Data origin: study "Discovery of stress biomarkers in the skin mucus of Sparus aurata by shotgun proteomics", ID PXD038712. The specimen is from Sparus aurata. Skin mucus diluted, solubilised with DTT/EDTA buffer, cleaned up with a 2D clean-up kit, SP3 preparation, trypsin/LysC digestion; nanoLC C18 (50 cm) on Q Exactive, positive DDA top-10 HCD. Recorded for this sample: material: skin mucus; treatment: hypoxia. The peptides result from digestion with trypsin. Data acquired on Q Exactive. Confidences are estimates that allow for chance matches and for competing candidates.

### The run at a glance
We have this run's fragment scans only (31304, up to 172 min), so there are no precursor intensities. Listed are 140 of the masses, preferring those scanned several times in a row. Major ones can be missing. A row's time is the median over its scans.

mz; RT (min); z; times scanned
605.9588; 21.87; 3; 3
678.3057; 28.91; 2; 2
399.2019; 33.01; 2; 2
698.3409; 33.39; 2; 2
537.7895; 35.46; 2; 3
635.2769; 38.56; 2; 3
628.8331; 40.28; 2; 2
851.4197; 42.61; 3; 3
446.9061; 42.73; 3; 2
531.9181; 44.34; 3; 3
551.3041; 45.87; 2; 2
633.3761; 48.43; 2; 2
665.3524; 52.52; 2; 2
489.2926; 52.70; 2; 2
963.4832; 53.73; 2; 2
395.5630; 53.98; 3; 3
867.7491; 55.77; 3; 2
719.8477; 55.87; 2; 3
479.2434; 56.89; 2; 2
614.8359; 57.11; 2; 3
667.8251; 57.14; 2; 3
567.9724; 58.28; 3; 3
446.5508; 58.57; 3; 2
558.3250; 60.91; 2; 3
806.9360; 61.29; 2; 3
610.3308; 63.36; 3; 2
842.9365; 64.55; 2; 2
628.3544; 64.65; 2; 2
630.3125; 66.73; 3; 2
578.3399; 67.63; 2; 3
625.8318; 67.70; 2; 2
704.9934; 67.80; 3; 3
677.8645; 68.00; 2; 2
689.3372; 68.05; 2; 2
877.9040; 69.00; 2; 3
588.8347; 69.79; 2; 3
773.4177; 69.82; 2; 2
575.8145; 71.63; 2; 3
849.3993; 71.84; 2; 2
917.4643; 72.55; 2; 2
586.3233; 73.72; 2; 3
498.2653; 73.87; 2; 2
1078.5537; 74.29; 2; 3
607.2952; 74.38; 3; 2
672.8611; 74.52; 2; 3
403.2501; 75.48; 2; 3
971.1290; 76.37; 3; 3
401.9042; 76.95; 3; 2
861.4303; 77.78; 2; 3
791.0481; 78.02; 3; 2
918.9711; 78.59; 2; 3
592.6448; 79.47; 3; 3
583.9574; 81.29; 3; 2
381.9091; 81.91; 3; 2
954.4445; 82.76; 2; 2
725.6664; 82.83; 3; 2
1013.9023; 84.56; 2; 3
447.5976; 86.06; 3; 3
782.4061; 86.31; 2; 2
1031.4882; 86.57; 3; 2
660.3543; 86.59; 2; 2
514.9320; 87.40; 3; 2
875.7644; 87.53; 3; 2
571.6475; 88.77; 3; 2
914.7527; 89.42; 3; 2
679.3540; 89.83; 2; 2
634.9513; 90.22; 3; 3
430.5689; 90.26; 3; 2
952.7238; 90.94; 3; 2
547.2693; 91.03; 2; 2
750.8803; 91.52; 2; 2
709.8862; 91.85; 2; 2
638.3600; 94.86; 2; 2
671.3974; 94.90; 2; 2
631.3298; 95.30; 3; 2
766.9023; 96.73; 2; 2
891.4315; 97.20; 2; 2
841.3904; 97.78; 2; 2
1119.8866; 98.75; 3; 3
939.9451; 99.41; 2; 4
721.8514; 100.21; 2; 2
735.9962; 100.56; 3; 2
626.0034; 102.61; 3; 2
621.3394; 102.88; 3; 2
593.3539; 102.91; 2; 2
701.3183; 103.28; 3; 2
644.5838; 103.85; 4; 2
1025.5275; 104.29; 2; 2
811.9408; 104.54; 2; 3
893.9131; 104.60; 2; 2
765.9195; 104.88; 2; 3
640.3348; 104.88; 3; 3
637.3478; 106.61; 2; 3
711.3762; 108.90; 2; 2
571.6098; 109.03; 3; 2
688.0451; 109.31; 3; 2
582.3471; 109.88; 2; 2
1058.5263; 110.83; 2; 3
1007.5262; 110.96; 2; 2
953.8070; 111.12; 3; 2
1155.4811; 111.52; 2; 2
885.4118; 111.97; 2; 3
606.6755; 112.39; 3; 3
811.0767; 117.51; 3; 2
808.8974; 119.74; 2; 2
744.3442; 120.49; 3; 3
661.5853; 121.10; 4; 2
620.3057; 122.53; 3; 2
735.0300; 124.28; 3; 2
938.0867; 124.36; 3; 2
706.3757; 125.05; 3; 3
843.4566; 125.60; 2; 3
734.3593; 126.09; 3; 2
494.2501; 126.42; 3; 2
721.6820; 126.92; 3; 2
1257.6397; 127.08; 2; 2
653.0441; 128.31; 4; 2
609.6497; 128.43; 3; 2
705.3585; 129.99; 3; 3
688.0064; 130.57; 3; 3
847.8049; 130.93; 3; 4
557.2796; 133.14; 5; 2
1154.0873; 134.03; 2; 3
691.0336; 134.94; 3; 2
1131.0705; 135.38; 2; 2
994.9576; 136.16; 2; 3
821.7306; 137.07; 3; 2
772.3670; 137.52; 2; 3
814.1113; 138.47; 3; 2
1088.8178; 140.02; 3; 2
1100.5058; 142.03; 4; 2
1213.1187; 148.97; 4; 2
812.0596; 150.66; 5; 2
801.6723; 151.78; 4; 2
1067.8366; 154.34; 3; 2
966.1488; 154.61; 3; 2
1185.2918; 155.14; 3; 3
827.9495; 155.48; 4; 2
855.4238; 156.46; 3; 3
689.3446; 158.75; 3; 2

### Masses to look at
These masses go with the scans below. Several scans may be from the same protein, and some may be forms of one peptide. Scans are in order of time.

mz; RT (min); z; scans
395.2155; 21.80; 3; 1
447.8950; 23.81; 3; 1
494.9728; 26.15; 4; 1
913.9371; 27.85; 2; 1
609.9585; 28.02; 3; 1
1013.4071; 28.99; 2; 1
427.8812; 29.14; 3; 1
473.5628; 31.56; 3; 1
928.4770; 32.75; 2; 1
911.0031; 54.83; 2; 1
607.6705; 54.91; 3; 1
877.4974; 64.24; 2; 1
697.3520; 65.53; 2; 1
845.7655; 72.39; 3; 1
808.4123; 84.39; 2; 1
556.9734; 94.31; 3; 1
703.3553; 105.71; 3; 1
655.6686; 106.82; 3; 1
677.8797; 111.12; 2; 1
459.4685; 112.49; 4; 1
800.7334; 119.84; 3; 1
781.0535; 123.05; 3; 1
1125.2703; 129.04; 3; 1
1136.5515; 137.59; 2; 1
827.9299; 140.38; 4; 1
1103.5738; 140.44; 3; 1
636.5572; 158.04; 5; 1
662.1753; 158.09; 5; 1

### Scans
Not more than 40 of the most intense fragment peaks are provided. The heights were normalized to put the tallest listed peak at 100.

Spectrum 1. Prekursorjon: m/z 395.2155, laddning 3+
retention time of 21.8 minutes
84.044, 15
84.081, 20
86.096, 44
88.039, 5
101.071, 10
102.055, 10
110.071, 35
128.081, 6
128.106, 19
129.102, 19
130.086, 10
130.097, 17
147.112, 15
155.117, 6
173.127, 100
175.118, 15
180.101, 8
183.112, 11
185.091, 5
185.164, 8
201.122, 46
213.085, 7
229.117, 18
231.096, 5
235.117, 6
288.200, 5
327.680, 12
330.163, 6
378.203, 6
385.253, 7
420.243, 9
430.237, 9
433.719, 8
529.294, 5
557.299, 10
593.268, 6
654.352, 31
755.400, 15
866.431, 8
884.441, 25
Matched peaks: 84.044 is Imm-E-H2O, 84.081 is Imm-K-NH3, 102.055 is Imm-E, 110.071 is Imm-H, 129.102 is y1-H2O, 130.086 is y1-NH3, 147.112 is y1, 173.127 is a2, 183.112 is b2-H2O, 201.122 is b2, 213.085 is internal-ET-H2O, 229.117 is internal-VE, 231.096 is internal-ET, 235.117 is internal-PH, 327.680 is y6(2+), 330.163 is internal-TVE, 378.203 is y7(2+), 420.243 is y4, 433.719 is y8-H2O(2+), 557.299 is y5, 654.352 is y6, 755.400 is y7, 866.431 is y8-H2O, 884.441 is y8
Interpretation: VTVETPHSSVK
Match probability: 0.99

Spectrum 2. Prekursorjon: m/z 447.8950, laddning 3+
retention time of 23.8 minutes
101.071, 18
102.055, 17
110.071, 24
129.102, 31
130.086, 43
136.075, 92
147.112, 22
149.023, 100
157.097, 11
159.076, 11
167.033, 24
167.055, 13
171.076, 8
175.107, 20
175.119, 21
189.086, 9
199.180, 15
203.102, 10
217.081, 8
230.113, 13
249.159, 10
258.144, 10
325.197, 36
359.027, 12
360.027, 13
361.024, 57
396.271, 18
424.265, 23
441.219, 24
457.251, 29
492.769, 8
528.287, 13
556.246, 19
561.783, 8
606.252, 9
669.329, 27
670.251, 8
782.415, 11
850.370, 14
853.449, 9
Matched peaks: 101.071 is Imm-Q, 102.055 is Imm-E, 110.071 is Imm-H, 175.107 is a2, 175.119 is y1, 203.102 is b2, 230.113 is internal-SAA, 441.219 is y3, 556.246 is y4, 561.783 is y10-NH3(2+), 669.329 is y5, 782.415 is y6, 853.449 is y7
Interpretation: TTQSAAIIDHER
Match probability: 0.99

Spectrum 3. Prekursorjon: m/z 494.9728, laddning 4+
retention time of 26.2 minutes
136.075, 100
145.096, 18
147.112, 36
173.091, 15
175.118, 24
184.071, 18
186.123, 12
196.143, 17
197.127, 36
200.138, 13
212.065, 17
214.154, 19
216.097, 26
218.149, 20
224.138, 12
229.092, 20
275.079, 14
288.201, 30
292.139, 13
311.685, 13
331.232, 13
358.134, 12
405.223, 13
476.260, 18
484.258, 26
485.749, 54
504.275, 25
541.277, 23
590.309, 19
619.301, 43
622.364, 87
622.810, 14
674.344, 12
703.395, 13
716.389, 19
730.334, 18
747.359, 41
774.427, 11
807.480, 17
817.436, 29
Matched peaks: 136.075 is Imm-Y, 147.112 is y1, 186.123 is internal-GK, 200.138 is y2-H2O, 212.065 is b2-NH3, 216.097 is internal-TN, 218.149 is y2, 229.092 is b2, 275.079 is internal-NC[Carbamidomethyl], 292.139 is internal-PGH, 311.685 is y6(2+), 331.232 is y3, 358.134 is b3, 405.223 is internal-PGHL, 476.260 is internal-PGHLA, 484.258 is y9(2+), 541.277 is y10(2+), 622.364 is y6, 622.810 is y11(2+), 807.480 is y8
Interpretation: NNETNC[Carbamidomethyl]YNC[Carbamidomethyl]GKPGHLAK
Match probability: 0.99

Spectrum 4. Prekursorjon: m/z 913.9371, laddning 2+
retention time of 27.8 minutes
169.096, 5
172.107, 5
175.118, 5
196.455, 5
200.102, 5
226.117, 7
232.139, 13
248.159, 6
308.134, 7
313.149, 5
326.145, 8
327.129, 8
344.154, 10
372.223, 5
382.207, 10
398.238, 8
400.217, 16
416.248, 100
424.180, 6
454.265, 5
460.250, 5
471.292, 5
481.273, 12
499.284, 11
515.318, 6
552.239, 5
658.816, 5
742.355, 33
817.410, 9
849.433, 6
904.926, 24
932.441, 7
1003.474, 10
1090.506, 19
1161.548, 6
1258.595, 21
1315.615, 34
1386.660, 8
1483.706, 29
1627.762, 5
Matched peaks: 169.096 is internal-PA, 172.107 is a2, 175.118 is y1, 200.102 is b2, 226.117 is internal-PAG, 232.139 is y2, 313.149 is internal-AGSP, 326.145 is b4-H2O, 327.129 is b4-NH3, 344.154 is b4, 424.180 is b5-NH3, 460.250 is y4, 552.239 is b7-NH3, 742.355 is y15(2+), 817.410 is y7, 904.926 is precursor-H2O(2+), 932.441 is y8, 1003.474 is y9, 1090.506 is y10, 1161.548 is y11, 1258.595 is y12, 1315.615 is y13, 1386.660 is y14, 1483.706 is y15, 1627.762 is y17
Interpretation: QAGSPAGPASADQTQEVGR
Match probability: 0.99

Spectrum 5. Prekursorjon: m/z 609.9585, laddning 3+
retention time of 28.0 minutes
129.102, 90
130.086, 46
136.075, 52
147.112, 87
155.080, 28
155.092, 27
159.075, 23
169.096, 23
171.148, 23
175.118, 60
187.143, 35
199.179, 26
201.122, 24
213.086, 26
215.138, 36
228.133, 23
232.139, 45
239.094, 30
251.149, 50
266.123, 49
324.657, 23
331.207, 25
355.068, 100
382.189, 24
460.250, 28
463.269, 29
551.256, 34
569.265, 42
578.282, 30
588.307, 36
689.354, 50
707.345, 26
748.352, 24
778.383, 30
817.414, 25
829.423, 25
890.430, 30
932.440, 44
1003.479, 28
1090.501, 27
Matched peaks: 175.118 is y1, 232.139 is y2, 331.207 is y3, 460.250 is y4, 551.256 is b7-H2O, 569.265 is b7, 588.307 is y5, 689.354 is y6, 817.414 is y7, 932.440 is y8, 1003.479 is y9, 1090.501 is y10
Interpretation: QAGSPAGPASADQTQEVGR isolated at M+1
Match probability: 0.99

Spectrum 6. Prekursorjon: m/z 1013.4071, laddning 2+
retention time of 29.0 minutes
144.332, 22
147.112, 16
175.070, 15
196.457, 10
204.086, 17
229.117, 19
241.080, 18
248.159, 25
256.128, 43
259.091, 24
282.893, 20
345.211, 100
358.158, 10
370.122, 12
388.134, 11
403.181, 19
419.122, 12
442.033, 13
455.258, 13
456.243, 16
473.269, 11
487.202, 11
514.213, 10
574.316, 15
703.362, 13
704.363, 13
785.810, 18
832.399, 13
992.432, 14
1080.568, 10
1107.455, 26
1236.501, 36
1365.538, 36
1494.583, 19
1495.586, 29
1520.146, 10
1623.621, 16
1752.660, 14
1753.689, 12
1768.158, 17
Matched peaks: 147.112 is y1, 175.070 is b2, 229.117 is internal-VE, 241.080 is internal-EE-H2O, 248.159 is y2, 256.128 is b3-H2O, 259.091 is internal-EE, 345.211 is y3, 358.158 is internal-VEE, 370.122 is internal-EEE-H2O, 388.134 is internal-EEE, 403.181 is b4, 419.122 is internal-C[Carbamidomethyl]EE, 455.258 is y4-H2O, 456.243 is y4-NH3, 473.269 is y4, 487.202 is internal-VEEE, 514.213 is b5-H2O, 574.316 is y5, 703.362 is y6, 832.399 is y7, 992.432 is y8, 1107.455 is y9, 1236.501 is y10, 1365.538 is y11, 1494.583 is y12, 1495.586 is y12 M+1, 1623.621 is y13, 1752.660 is y14
Interpretation: SSVEEEEEDC[Carbamidomethyl]EETQPTK
Match probability: 0.99

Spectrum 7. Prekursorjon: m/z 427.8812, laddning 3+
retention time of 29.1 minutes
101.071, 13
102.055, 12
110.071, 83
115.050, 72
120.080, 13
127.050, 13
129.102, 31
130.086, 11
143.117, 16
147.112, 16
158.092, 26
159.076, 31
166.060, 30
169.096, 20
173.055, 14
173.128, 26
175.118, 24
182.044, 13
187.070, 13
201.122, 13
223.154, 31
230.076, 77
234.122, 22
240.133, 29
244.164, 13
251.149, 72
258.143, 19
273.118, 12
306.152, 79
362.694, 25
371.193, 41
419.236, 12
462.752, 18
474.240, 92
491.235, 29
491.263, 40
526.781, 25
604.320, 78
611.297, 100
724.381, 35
Matched peaks: 110.071 is Imm-H, 115.050 is b2, 158.092 is y1-NH3, 159.076 is internal-DA-CO, 173.055 is internal-GD, 173.128 is internal-SL-CO, 175.118 is y1, 187.070 is internal-DA, 201.122 is internal-SL, 223.154 is internal-LH-CO, 230.076 is b3, 240.133 is internal-GSL-H2O, 251.149 is internal-LH, 258.143 is internal-GSL, 306.152 is y6(2+), 362.694 is y7(2+), 419.236 is y8(2+), 462.752 is y9(2+), 474.240 is y5, 491.263 is y10(2+), 526.781 is y11(2+), 611.297 is y6, 724.381 is y7
Interpretation: GGDAGSLLHGNAGR
Match probability: 0.99

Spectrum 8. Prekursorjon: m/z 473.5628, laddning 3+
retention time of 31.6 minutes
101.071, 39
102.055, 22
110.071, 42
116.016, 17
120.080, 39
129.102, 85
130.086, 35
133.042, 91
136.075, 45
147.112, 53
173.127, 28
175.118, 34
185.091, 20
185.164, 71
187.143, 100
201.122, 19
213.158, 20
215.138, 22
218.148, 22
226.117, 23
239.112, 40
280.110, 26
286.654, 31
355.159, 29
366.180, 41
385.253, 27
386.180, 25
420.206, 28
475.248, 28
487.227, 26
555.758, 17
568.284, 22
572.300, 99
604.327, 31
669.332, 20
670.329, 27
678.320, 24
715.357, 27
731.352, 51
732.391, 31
Matched peaks: 102.055 is Imm-E, 110.071 is Imm-H, 120.080 is Imm-F, 129.102 is y1-H2O, 130.086 is y1-NH3, 133.042 is Imm-C(cam), 147.112 is y1, 201.122 is y2-NH3, 218.148 is y2, 226.117 is internal-PGA, 239.112 is b2, 286.654 is y6(2+), 355.159 is internal-PGAE, 386.180 is b3, 475.248 is y5, 487.227 is b4, 568.284 is b5-H2O, 572.300 is y6, 669.332 is b6-H2O
Interpretation: THFTVTC[Carbamidomethyl]PGAEAK
Match probability: 0.99

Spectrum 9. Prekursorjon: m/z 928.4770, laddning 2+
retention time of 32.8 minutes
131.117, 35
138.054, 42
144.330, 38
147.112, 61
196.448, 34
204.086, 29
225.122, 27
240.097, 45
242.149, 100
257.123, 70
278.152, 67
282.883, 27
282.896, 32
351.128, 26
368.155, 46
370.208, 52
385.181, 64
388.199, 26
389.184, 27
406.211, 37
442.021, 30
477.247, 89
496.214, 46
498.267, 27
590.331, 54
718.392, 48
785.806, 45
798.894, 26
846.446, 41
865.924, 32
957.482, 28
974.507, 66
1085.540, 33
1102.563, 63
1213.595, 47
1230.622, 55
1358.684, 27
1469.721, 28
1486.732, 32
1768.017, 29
Matched peaks: 147.112 is y1, 225.122 is b2-NH3, 242.149 is b2, 257.123 is internal-QQ, 278.152 is y2, 370.208 is b3, 385.181 is internal-QQQ, 388.199 is y3-H2O, 389.184 is y3-NH3, 406.211 is y3, 477.247 is y4, 498.267 is b4, 590.331 is y5, 718.392 is y6, 846.446 is y7, 957.482 is y8-NH3, 974.507 is y8, 1085.540 is y9-NH3, 1102.563 is y9, 1213.595 is y10-NH3, 1230.622 is y10, 1358.684 is y11, 1469.721 is y12-NH3, 1486.732 is y12
Interpretation: LQQQQQQQQQLAQMK
Match probability: 0.99

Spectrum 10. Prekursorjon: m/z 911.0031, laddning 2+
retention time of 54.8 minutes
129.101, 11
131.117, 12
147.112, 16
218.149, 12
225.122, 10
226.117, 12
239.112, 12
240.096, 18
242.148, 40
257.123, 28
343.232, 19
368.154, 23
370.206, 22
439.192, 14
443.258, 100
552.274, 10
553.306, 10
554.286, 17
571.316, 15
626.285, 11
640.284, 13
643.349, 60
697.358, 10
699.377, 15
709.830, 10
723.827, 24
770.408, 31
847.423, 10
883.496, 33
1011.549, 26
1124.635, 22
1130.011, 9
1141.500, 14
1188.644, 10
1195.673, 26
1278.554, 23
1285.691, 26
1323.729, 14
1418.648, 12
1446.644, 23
Matched peaks: 129.101 is y1-H2O, 147.112 is y1, 218.149 is y2, 225.122 is b2-NH3, 226.117 is internal-QP, 242.148 is b2, 257.123 is internal-QQ, 370.206 is b3, 443.258 is y4, 554.286 is y5-NH3, 571.316 is y5, 697.358 is b6, 699.377 is y6, 770.408 is y7, 883.496 is y8, 1011.549 is y9, 1124.635 is y10, 1195.673 is y11, 1323.729 is y12
Interpretation: LQQQQALQLAQQPQAK
Match probability: 0.99

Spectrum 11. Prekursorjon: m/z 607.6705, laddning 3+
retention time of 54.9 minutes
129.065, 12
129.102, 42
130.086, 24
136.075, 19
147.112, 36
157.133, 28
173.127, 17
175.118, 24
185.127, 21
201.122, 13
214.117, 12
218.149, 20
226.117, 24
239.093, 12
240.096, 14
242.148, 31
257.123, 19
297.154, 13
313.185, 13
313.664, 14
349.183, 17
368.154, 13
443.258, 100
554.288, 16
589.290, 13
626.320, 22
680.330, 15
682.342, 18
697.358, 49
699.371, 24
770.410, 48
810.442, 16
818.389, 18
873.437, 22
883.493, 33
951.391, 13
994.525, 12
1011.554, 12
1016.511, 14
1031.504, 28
The same neutral mass as scan 10, in a different charge state and at about the same time. Recurring here: that scan's b6, y1, y2, y4, y6, y7, y8 and y9.
Matched peaks: 129.102 is y1-H2O, 130.086 is y1-NH3, 147.112 is y1, 157.133 is internal-AL-CO, 185.127 is internal-AL, 201.122 is y2-NH3, 218.149 is y2, 226.117 is internal-QP, 242.148 is b2, 257.123 is internal-QQ, 297.154 is internal-PQA, 313.185 is internal-QAL, 443.258 is y4, 554.288 is y5-NH3, 626.320 is b5, 680.330 is b6-NH3, 682.342 is y6-NH3, 697.358 is b6, 699.371 is y6, 770.410 is y7, 810.442 is b7, 883.493 is y8, 994.525 is y9-NH3, 1011.554 is y9
Interpretation: LQQQQALQLAQQPQAK
Match probability: 0.99

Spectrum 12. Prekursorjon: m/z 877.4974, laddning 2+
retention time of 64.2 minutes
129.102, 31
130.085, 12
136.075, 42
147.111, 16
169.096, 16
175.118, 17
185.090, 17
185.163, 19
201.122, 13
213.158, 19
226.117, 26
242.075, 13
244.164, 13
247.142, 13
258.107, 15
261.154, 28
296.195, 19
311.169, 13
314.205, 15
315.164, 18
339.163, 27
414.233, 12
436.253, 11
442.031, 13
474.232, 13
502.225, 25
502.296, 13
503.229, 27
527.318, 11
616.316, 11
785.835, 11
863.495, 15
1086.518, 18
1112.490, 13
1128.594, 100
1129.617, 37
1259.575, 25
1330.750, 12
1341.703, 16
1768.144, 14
Matched peaks: 129.102 is y1-H2O, 130.085 is y1-NH3, 147.111 is y1, 185.163 is a2, 213.158 is b2, 296.195 is b3-H2O, 311.169 is internal-NVP, 314.205 is b3, 315.164 is internal-TVN, 414.233 is internal-VTVN, 502.296 is y4, 527.318 is b5, 1128.594 is y11, 1341.703 is y13
Interpretation: IVTVNVPTSQGGVVQQK
Match probability: 0.90

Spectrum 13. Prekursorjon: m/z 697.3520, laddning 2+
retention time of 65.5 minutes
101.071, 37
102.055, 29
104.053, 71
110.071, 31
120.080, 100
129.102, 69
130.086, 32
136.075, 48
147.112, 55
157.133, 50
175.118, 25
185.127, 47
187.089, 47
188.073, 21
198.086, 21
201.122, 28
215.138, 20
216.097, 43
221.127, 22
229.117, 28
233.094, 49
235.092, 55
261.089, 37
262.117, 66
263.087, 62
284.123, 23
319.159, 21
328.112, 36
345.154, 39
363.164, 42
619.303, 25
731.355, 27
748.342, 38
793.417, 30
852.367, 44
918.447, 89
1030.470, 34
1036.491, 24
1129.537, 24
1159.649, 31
Matched peaks: 102.055 is Imm-E, 120.080 is Imm-F, 129.102 is y1-H2O, 130.086 is y1-NH3, 147.112 is y1, 201.122 is y2-NH3, 262.117 is b2, 345.154 is b3-H2O, 363.164 is b3, 619.303 is y6, 748.342 is y7, 918.447 is y9
Interpretation: FNTLGIESAENAK
Match probability: 0.99

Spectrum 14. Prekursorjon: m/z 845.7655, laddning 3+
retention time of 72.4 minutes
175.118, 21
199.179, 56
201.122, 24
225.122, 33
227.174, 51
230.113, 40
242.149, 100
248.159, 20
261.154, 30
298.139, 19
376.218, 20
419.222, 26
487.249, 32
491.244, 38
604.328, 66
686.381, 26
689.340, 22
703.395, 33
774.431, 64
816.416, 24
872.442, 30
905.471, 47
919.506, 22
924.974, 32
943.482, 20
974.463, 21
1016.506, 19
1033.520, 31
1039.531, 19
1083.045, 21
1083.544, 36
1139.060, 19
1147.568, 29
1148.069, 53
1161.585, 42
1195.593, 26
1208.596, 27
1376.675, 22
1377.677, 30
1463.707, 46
Matched peaks: 225.122 is b2-NH3, 242.149 is b2, 261.154 is y2, 419.222 is y4, 686.381 is y7, 872.442 is y9, 924.974 is y18(2+), 943.482 is y10, 1039.531 is y20(2+), 1083.045 is y21(2+), 1083.544 is y21(2+) M+1, 1139.060 is y22-NH3(2+), 1147.568 is y22(2+), 1148.069 is y22(2+) M+1, 1208.596 is y12
Interpretation: LQESTQTVQALQHQAGEGPLSANK
Match probability: 0.90

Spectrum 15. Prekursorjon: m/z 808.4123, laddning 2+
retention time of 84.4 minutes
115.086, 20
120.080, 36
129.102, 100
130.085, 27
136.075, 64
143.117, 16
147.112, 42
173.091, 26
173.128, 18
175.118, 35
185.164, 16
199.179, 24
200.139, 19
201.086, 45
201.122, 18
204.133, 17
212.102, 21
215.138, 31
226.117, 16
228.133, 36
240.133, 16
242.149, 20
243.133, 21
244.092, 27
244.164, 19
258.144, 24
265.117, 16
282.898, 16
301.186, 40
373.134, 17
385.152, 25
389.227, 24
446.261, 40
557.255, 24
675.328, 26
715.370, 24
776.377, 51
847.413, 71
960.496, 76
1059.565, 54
Matched peaks: 129.102 is y1-H2O, 130.085 is y1-NH3, 147.112 is y1, 173.091 is a2, 200.139 is internal-NL-CO, 201.086 is b2, 228.133 is internal-NL, 244.092 is internal-EN, 258.144 is y2-H2O, 373.134 is internal-EEN, 446.261 is y4, 557.255 is b5, 675.328 is y7, 776.377 is y8, 847.413 is y9, 960.496 is y10, 1059.565 is y11
Interpretation: AEENLVLATGGDLGEK
Match probability: 0.99

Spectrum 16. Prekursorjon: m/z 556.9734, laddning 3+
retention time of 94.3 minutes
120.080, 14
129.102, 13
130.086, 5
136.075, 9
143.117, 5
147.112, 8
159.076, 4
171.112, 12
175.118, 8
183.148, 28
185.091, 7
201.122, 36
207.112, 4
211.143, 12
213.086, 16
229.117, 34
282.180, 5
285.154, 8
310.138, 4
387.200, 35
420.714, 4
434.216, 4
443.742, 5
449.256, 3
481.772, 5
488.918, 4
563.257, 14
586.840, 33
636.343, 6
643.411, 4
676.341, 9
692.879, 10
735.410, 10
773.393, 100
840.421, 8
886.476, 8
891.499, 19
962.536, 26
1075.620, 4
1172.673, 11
Matched peaks: 120.080 is Imm-F, 129.102 is y1-H2O, 130.086 is y1-NH3, 143.117 is a2, 147.112 is y1, 171.112 is b2, 282.180 is internal-PIA, 285.154 is b3, 310.138 is internal-PDP, 481.772 is y9(2+), 586.840 is y11(2+), 636.343 is y5, 692.879 is y13(2+), 735.410 is y6, 891.499 is y8, 962.536 is y9, 1075.620 is y10, 1172.673 is y11
Interpretation: LGNPDPIAGVVFRGEK
Match probability: 0.99
Probably co-isolated: DIIPIEMQR/2 at m/z 557.80, with 175.118 is y1, 229.117 is b2, 434.216 is y3, 563.257 is y4, 676.341 is y5, 773.393 is y6, 886.476 is y7

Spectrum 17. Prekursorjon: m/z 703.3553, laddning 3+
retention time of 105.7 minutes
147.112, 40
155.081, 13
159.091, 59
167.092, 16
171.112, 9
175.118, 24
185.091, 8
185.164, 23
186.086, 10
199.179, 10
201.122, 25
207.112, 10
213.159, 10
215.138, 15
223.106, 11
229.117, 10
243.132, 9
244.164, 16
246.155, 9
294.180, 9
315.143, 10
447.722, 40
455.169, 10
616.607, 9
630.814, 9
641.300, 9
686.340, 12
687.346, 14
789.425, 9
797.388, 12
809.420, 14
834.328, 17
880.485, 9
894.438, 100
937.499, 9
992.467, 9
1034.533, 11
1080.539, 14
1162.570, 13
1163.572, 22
Matched peaks: 155.081 is internal-PG, 159.091 is Imm-W, 175.118 is y1, 185.164 is a2, 186.086 is internal-QG, 201.122 is internal-LS, 213.159 is b2, 229.117 is internal-DL, 246.155 is y2, 315.143 is internal-WQ, 447.722 is y8(2+), 641.300 is y5, 797.388 is y7, 894.438 is y8, 1080.539 is y10
Interpretation: VLWQGTDDLSVPGVEHEAR
Match probability: 0.90

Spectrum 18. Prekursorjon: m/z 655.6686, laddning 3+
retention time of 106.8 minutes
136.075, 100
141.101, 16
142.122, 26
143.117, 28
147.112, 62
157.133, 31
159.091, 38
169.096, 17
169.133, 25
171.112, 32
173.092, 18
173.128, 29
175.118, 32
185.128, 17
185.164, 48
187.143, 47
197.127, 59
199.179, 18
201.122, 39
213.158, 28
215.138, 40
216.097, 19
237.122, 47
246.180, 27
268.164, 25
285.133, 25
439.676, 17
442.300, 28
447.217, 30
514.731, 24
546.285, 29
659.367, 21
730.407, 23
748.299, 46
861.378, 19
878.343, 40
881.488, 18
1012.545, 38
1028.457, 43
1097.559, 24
Matched peaks: 136.075 is Imm-Y, 147.112 is y1, 173.128 is y3(2+), 187.143 is a2, 197.127 is b2-H2O, 215.138 is b2, 246.180 is y2, 268.164 is b3-H2O, 442.300 is y4, 1012.545 is y8
Interpretation: LTAAEAMQHPYFYPVVK
Match probability: 0.90

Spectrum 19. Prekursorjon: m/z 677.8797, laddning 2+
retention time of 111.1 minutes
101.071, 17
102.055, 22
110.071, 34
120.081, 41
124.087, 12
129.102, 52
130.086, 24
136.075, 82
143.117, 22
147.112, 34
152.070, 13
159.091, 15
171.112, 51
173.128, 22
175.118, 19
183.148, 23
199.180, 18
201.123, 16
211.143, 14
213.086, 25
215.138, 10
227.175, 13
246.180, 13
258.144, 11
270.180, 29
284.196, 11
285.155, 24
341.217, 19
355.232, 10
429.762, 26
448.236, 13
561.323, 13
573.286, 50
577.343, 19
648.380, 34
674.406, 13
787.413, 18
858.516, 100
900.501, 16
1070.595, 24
Relative to scan 16, the neutral mass is about 314.15 Da lighter. Recurring here: scan 16's b2 and b3. Shifted by that mass, divided by the ion's charge: scan 16's y8 to 577.343 (y5 here), y9 to 648.380 (y6 here), y11 to 858.516 (y8 here), y11(2+) to 429.762 (y8(2+) here).
Matched peaks: 120.081 is Imm-F, 143.117 is a2, 171.112 is b2, 175.118 is y1, 285.155 is b3, 429.762 is y8(2+), 577.343 is y5, 648.380 is y6, 858.516 is y8, 1070.595 is y10
Interpretation: LGNPDPIAGVVFR
Match probability: 0.99
Probably co-isolated: AVVALLTIPEAEK/2 at m/z 677.40, with 147.112 is y1, 270.180 is b3, 341.217 is b4, 573.286 is y5, 787.413 is y7, 900.501 is y8

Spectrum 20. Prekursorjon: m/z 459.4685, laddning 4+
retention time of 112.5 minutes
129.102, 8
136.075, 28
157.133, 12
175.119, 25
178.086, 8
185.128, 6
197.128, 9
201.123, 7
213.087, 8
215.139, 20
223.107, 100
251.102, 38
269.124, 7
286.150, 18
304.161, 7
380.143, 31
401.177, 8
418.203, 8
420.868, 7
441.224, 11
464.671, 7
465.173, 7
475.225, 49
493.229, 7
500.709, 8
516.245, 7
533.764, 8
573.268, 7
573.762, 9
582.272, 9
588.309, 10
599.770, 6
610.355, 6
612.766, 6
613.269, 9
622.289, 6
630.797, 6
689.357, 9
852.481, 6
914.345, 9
Matched peaks: no assignments
Interpretation: none found

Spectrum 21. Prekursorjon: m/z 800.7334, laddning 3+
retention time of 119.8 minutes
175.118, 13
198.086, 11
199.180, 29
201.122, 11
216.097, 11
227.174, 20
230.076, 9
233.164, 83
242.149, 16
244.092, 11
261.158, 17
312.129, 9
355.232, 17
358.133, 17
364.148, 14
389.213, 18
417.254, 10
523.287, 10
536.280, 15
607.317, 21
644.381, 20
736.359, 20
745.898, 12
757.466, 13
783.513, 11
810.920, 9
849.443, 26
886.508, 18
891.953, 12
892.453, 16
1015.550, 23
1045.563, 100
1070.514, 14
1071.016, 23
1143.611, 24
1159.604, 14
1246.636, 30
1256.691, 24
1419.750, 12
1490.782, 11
Matched peaks: 233.164 is a2, 261.158 is b2, 358.133 is internal-NDQ, 364.148 is internal-YEA, 417.254 is y3, 644.381 is y5, 745.898 is y12(2+), 757.466 is y6, 886.508 is y7, 891.953 is y14(2+), 892.453 is y14(2+) M+1, 1015.550 is y8, 1070.514 is y17(2+), 1071.016 is y17(2+) M+1, 1143.611 is y9, 1256.691 is y10, 1419.750 is y11, 1490.782 is y12
Interpretation: FINDQYEAYLQEEININRK
Match probability: 0.99

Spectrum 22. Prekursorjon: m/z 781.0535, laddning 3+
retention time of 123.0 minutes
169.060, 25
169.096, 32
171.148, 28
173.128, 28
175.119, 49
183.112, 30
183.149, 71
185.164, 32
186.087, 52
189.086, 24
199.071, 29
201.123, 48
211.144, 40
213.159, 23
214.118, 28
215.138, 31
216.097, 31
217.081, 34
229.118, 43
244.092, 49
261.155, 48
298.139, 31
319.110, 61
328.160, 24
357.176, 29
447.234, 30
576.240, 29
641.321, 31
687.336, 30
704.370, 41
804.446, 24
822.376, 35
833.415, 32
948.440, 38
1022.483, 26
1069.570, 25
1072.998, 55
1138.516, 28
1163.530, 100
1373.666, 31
Matched peaks: 169.060 is b2-NH3, 186.087 is b2, 261.155 is y2, 328.160 is internal-VNN, 357.176 is internal-QDL, 447.234 is y3, 641.321 is b6, 687.336 is y12(2+), 704.370 is y6, 833.415 is y7, 948.440 is y8, 1163.530 is y10, 1373.666 is y12
Interpretation: GQQDLVVNNPLSQDEGSLWNK
Match probability: 0.90

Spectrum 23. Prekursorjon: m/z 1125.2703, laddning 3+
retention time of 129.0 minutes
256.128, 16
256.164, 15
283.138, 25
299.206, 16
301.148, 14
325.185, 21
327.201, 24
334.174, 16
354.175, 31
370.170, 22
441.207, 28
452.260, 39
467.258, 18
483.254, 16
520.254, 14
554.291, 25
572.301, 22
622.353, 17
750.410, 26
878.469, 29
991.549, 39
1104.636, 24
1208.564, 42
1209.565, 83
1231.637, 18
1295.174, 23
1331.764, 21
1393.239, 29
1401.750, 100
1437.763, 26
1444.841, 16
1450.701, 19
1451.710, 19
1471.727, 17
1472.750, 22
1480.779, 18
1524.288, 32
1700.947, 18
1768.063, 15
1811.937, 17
Matched peaks: 256.128 is internal-SAP, 256.164 is internal-AAL, 299.206 is a4, 325.185 is internal-PVQ, 327.201 is b4, 483.254 is b6-H2O, 554.291 is b7-H2O, 572.301 is b7, 622.353 is y5, 750.410 is y6, 878.469 is y7, 991.549 is y8, 1104.636 is y9, 1295.174 is y21-NH3(2+), 1331.764 is y11, 1393.239 is y23-NH3(2+), 1401.750 is y23(2+), 1444.841 is y12, 1480.779 is y25(2+), 1524.288 is y26(2+), 1700.947 is y14
Interpretation: AAALSSAPVQQQQQHQQQINLLLQQYQALK
Match probability: 0.90

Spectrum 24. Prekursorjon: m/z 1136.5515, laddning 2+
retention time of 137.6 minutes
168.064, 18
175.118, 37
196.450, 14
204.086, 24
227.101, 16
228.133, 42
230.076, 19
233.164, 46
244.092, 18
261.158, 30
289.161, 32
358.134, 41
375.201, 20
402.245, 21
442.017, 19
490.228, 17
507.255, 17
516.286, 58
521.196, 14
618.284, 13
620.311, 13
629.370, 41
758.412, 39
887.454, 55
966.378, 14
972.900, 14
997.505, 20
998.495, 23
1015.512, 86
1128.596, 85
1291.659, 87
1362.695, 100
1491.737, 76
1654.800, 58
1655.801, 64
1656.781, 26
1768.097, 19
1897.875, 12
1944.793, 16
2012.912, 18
Relative to scan 21, the neutral mass is about 128.09 Da lighter. The peaks in common include scan 21's b2. Moved by the same mass: that scan's y3 to 289.161 (y2 here), y5 to 516.286 (y4 here), y6 to 629.370 (y5 here), y7 to 758.412 (y6 here), y8 to 887.454 (y7 here).
Matched peaks: 175.118 is y1, 228.133 is internal-IN, 230.076 is internal-ND, 233.164 is a2, 244.092 is internal-DQ, 261.158 is b2, 289.161 is y2, 358.134 is internal-NDQ, 375.201 is b3, 402.245 is y3, 490.228 is b4, 516.286 is y4, 521.196 is internal-NDQY, 618.284 is b5, 629.370 is y5, 758.412 is y6, 887.454 is y7, 997.505 is y8-H2O, 998.495 is y8-NH3, 1015.512 is y8, 1128.596 is y9, 1291.659 is y10, 1362.695 is y11, 1491.737 is y12, 1654.800 is y13, 1655.801 is y13 M+1, 1897.875 is y15
Interpretation: FINDQYEAYLQEEININR
Match probability: 0.99

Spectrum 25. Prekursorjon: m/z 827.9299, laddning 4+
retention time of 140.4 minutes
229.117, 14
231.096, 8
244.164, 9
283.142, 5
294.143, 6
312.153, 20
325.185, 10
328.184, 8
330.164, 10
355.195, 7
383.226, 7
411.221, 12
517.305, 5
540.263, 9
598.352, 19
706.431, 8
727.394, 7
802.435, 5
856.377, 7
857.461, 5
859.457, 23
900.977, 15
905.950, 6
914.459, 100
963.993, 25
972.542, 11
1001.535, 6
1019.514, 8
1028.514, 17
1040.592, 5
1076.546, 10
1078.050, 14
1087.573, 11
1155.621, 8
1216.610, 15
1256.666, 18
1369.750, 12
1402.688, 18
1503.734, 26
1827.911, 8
Matched peaks: 244.164 is y2, 355.195 is y6-H2O(2+), 598.352 is y5, 727.394 is y6, 857.461 is y16(2+), 900.977 is y17(2+), 1040.592 is y9, 1076.546 is b12, 1155.621 is y10, 1256.666 is y11, 1369.750 is y12
Interpretation: KVPAFGGFGSAGMTSISSGSIITDTIVEPEKPK
Match probability: 0.90
Probably co-isolated: ETVVEVPNITWEDIGGLDDVKR/3 at m/z 828.75, with 231.096 is b2, 330.164 is b3, 517.305 is y4, 802.435 is y7, 859.457 is y8, 972.542 is y9, 1087.573 is y10, 1216.610 is y11, 1402.688 is y12, 1503.734 is y13, 1827.911 is y16

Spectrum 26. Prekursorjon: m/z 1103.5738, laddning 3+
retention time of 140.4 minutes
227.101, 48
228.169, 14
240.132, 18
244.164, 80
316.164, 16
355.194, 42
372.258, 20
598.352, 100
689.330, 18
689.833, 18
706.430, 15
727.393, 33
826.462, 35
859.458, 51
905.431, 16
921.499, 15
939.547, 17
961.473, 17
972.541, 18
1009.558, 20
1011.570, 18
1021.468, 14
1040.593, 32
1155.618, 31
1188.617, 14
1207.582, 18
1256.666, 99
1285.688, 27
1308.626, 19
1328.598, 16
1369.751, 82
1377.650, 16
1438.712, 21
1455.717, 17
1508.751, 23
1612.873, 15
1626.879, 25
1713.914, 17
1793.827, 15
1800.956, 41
The same neutral mass as scan 25, at another charge and at about the same time. Recurring here: that scan's y2, y5, y6, y9, y10, y11 and y12.
Matched peaks: 227.101 is internal-EP, 228.169 is b2, 244.164 is y2, 316.164 is internal-PAF, 355.194 is y6-H2O(2+), 372.258 is y3, 598.352 is y5, 689.330 is b15-H2O(2+), 689.833 is b15-H2O(2+) M+1, 727.393 is y6, 826.462 is y7, 939.547 is y8, 961.473 is b21-H2O(2+), 1040.593 is y9, 1155.618 is y10, 1207.582 is b13, 1256.666 is y11, 1308.626 is b14, 1369.751 is y12, 1377.650 is b15-H2O, 1508.751 is b16, 1626.879 is y15, 1713.914 is y16, 1800.956 is y17
Interpretation: KVPAFGGFGSAGMTSISSGSIITDTIVEPEKPK
Match probability: 0.99

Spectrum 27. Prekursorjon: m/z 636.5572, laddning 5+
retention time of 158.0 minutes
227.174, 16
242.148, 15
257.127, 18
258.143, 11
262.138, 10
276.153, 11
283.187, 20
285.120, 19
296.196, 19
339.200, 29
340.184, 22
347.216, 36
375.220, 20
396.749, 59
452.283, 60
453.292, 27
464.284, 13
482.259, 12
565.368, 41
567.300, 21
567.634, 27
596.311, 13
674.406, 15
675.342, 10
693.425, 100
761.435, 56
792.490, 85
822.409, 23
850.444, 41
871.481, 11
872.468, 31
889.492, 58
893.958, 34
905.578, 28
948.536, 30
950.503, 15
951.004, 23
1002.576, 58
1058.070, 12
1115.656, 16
Matched peaks: 464.284 is y4, 482.259 is b5-H2O, 567.300 is y14(3+), 567.634 is y14(3+) M+1, 596.311 is y15(3+), 850.444 is y14(2+), 893.958 is y15(2+), 948.536 is y8, 950.503 is y16(2+), 951.004 is y16(2+) M+1
Interpretation: GELSIIPIELTLLSPC[Carbamidomethyl]LHMLPHLHFGLK
Match probability: 0.60

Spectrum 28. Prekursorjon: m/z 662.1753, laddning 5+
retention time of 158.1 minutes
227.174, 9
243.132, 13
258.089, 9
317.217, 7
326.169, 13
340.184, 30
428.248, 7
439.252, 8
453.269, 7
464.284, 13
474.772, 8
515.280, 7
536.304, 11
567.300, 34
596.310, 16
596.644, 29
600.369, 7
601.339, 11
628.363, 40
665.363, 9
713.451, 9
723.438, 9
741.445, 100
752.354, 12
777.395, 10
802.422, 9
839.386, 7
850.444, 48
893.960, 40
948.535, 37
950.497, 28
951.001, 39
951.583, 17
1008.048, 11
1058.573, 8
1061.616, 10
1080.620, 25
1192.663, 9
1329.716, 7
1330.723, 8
Matched peaks: 227.174 is internal-II, 243.132 is internal-EL, 258.089 is internal-PC[Carbamidomethyl], 317.217 is y3, 340.184 is internal-PIE, 428.248 is b4, 453.269 is internal-IPIE, 464.284 is y4, 474.772 is y8(2+), 515.280 is b5, 567.300 is y14(3+), 596.310 is y15(3+), 596.644 is y15(3+) M+1, 600.369 is a6, 601.339 is y5, 628.363 is b6, 665.363 is y11(2+), 713.451 is a7, 723.438 is b7-H2O, 741.445 is b7, 752.354 is internal-PC[Carbamidomethyl]LHML, 850.444 is y14(2+), 893.960 is y15(2+), 948.535 is y8, 950.497 is y16(2+), 951.001 is y16(2+) M+1, 951.583 is b9, 1061.616 is y9, 1080.620 is b10, 1192.663 is y10, 1329.716 is y11, 1330.723 is y11 M+1
Interpretation: KGELSIIPIELTLLSPC[Carbamidomethyl]LHMLPHLHFGLK
Match probability: 0.99

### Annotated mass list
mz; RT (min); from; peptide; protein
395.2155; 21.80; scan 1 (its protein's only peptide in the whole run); VTVETPHSSVK; INTS1 (rests on one peptide)
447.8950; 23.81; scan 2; TTQSAAIIDHER; CDC42BPA
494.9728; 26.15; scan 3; NNETNC[Carbamidomethyl]YNC[Carbamidomethyl]GKPGHLAK; ZCCHC13
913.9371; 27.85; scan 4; QAGSPAGPASADQTQEVGR; CDC42BPA
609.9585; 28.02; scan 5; QAGSPAGPASADQTQEVGR isolated at M+1; CDC42BPA
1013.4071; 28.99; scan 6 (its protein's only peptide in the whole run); SSVEEEEEDC[Carbamidomethyl]EETQPTK; USP15 (rests on one peptide)
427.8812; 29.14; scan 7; GGDAGSLLHGNAGR; SOD3
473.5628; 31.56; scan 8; THFTVTC[Carbamidomethyl]PGAEAK; sypl2a
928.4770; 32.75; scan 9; LQQQQQQQQQLAQMK; GIGYF2
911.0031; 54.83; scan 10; LQQQQALQLAQQPQAK; GIGYF2
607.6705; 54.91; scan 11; LQQQQALQLAQQPQAK; GIGYF2
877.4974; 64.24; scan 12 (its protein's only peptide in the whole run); IVTVNVPTSQGGVVQQK; BPTF (rests on one peptide)
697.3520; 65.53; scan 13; FNTLGIESAENAK; COG4
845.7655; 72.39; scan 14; LQESTQTVQALQHQAGEGPLSANK; CDC42BPA
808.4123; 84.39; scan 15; AEENLVLATGGDLGEK; COG4
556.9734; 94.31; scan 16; LGNPDPIAGVVFRGEK; MYOF
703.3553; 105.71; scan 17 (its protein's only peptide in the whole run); VLWQGTDDLSVPGVEHEAR; PDE6D (rests on one peptide)
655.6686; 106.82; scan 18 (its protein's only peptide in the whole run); LTAAEAMQHPYFYPVVK; CSNK2A2 (rests on one peptide)
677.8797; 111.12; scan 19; LGNPDPIAGVVFR; MYOF
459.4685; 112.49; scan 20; no label; -
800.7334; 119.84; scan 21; FINDQYEAYLQEEININRK; SEPTIN9
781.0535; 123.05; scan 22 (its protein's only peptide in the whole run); GQQDLVVNNPLSQDEGSLWNK; TBC1D5 (rests on one peptide)
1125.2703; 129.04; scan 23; AAALSSAPVQQQQQHQQQINLLLQQYQALK; GIGYF2
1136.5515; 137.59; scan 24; FINDQYEAYLQEEININR; SEPTIN9
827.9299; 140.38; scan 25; KVPAFGGFGSAGMTSISSGSIITDTIVEPEKPK; ARCN1
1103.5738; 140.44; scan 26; KVPAFGGFGSAGMTSISSGSIITDTIVEPEKPK; ARCN1
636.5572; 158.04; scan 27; GELSIIPIELTLLSPC[Carbamidomethyl]LHMLPHLHFGLK (uncertain); KARS1, if the peptide is right
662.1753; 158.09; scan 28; KGELSIIPIELTLLSPC[Carbamidomethyl]LHMLPHLHFGLK; KARS1

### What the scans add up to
- Scans 2, 4, 5 and 14: 3 peptides of Serine/threonine-protein kinase MRCK alpha (CDC42BPA, A0A671WHU1). These scans cover residues 466-489, 674-692 and 1255-1266 of its 1779 residues.
- Scans 9, 10, 11 and 23: 3 peptides of GRB10 interacting GYF protein 2 (GIGYF2, A0A671Z0I3). These scans cover residues 692-721, 969-983 and 1035-1050 of its 1353 residues.
- Scans 13 and 15: 2 peptides of Conserved oligomeric Golgi complex subunit 4 (COG4, A0A671UC72). These scans cover residues 239-254 and 518-530 of its 773 residues.
- Scans 16 and 19: 2 peptides of Myoferlin (MYOF, A0A671Y8U1). These scans cover residues 17-32 of its 2008 residues.
- Scans 21 and 24: 2 peptides of Septin 9a (SEPTIN9, A0A671XAH9). These scans cover residues 442-460 of its 648 residues.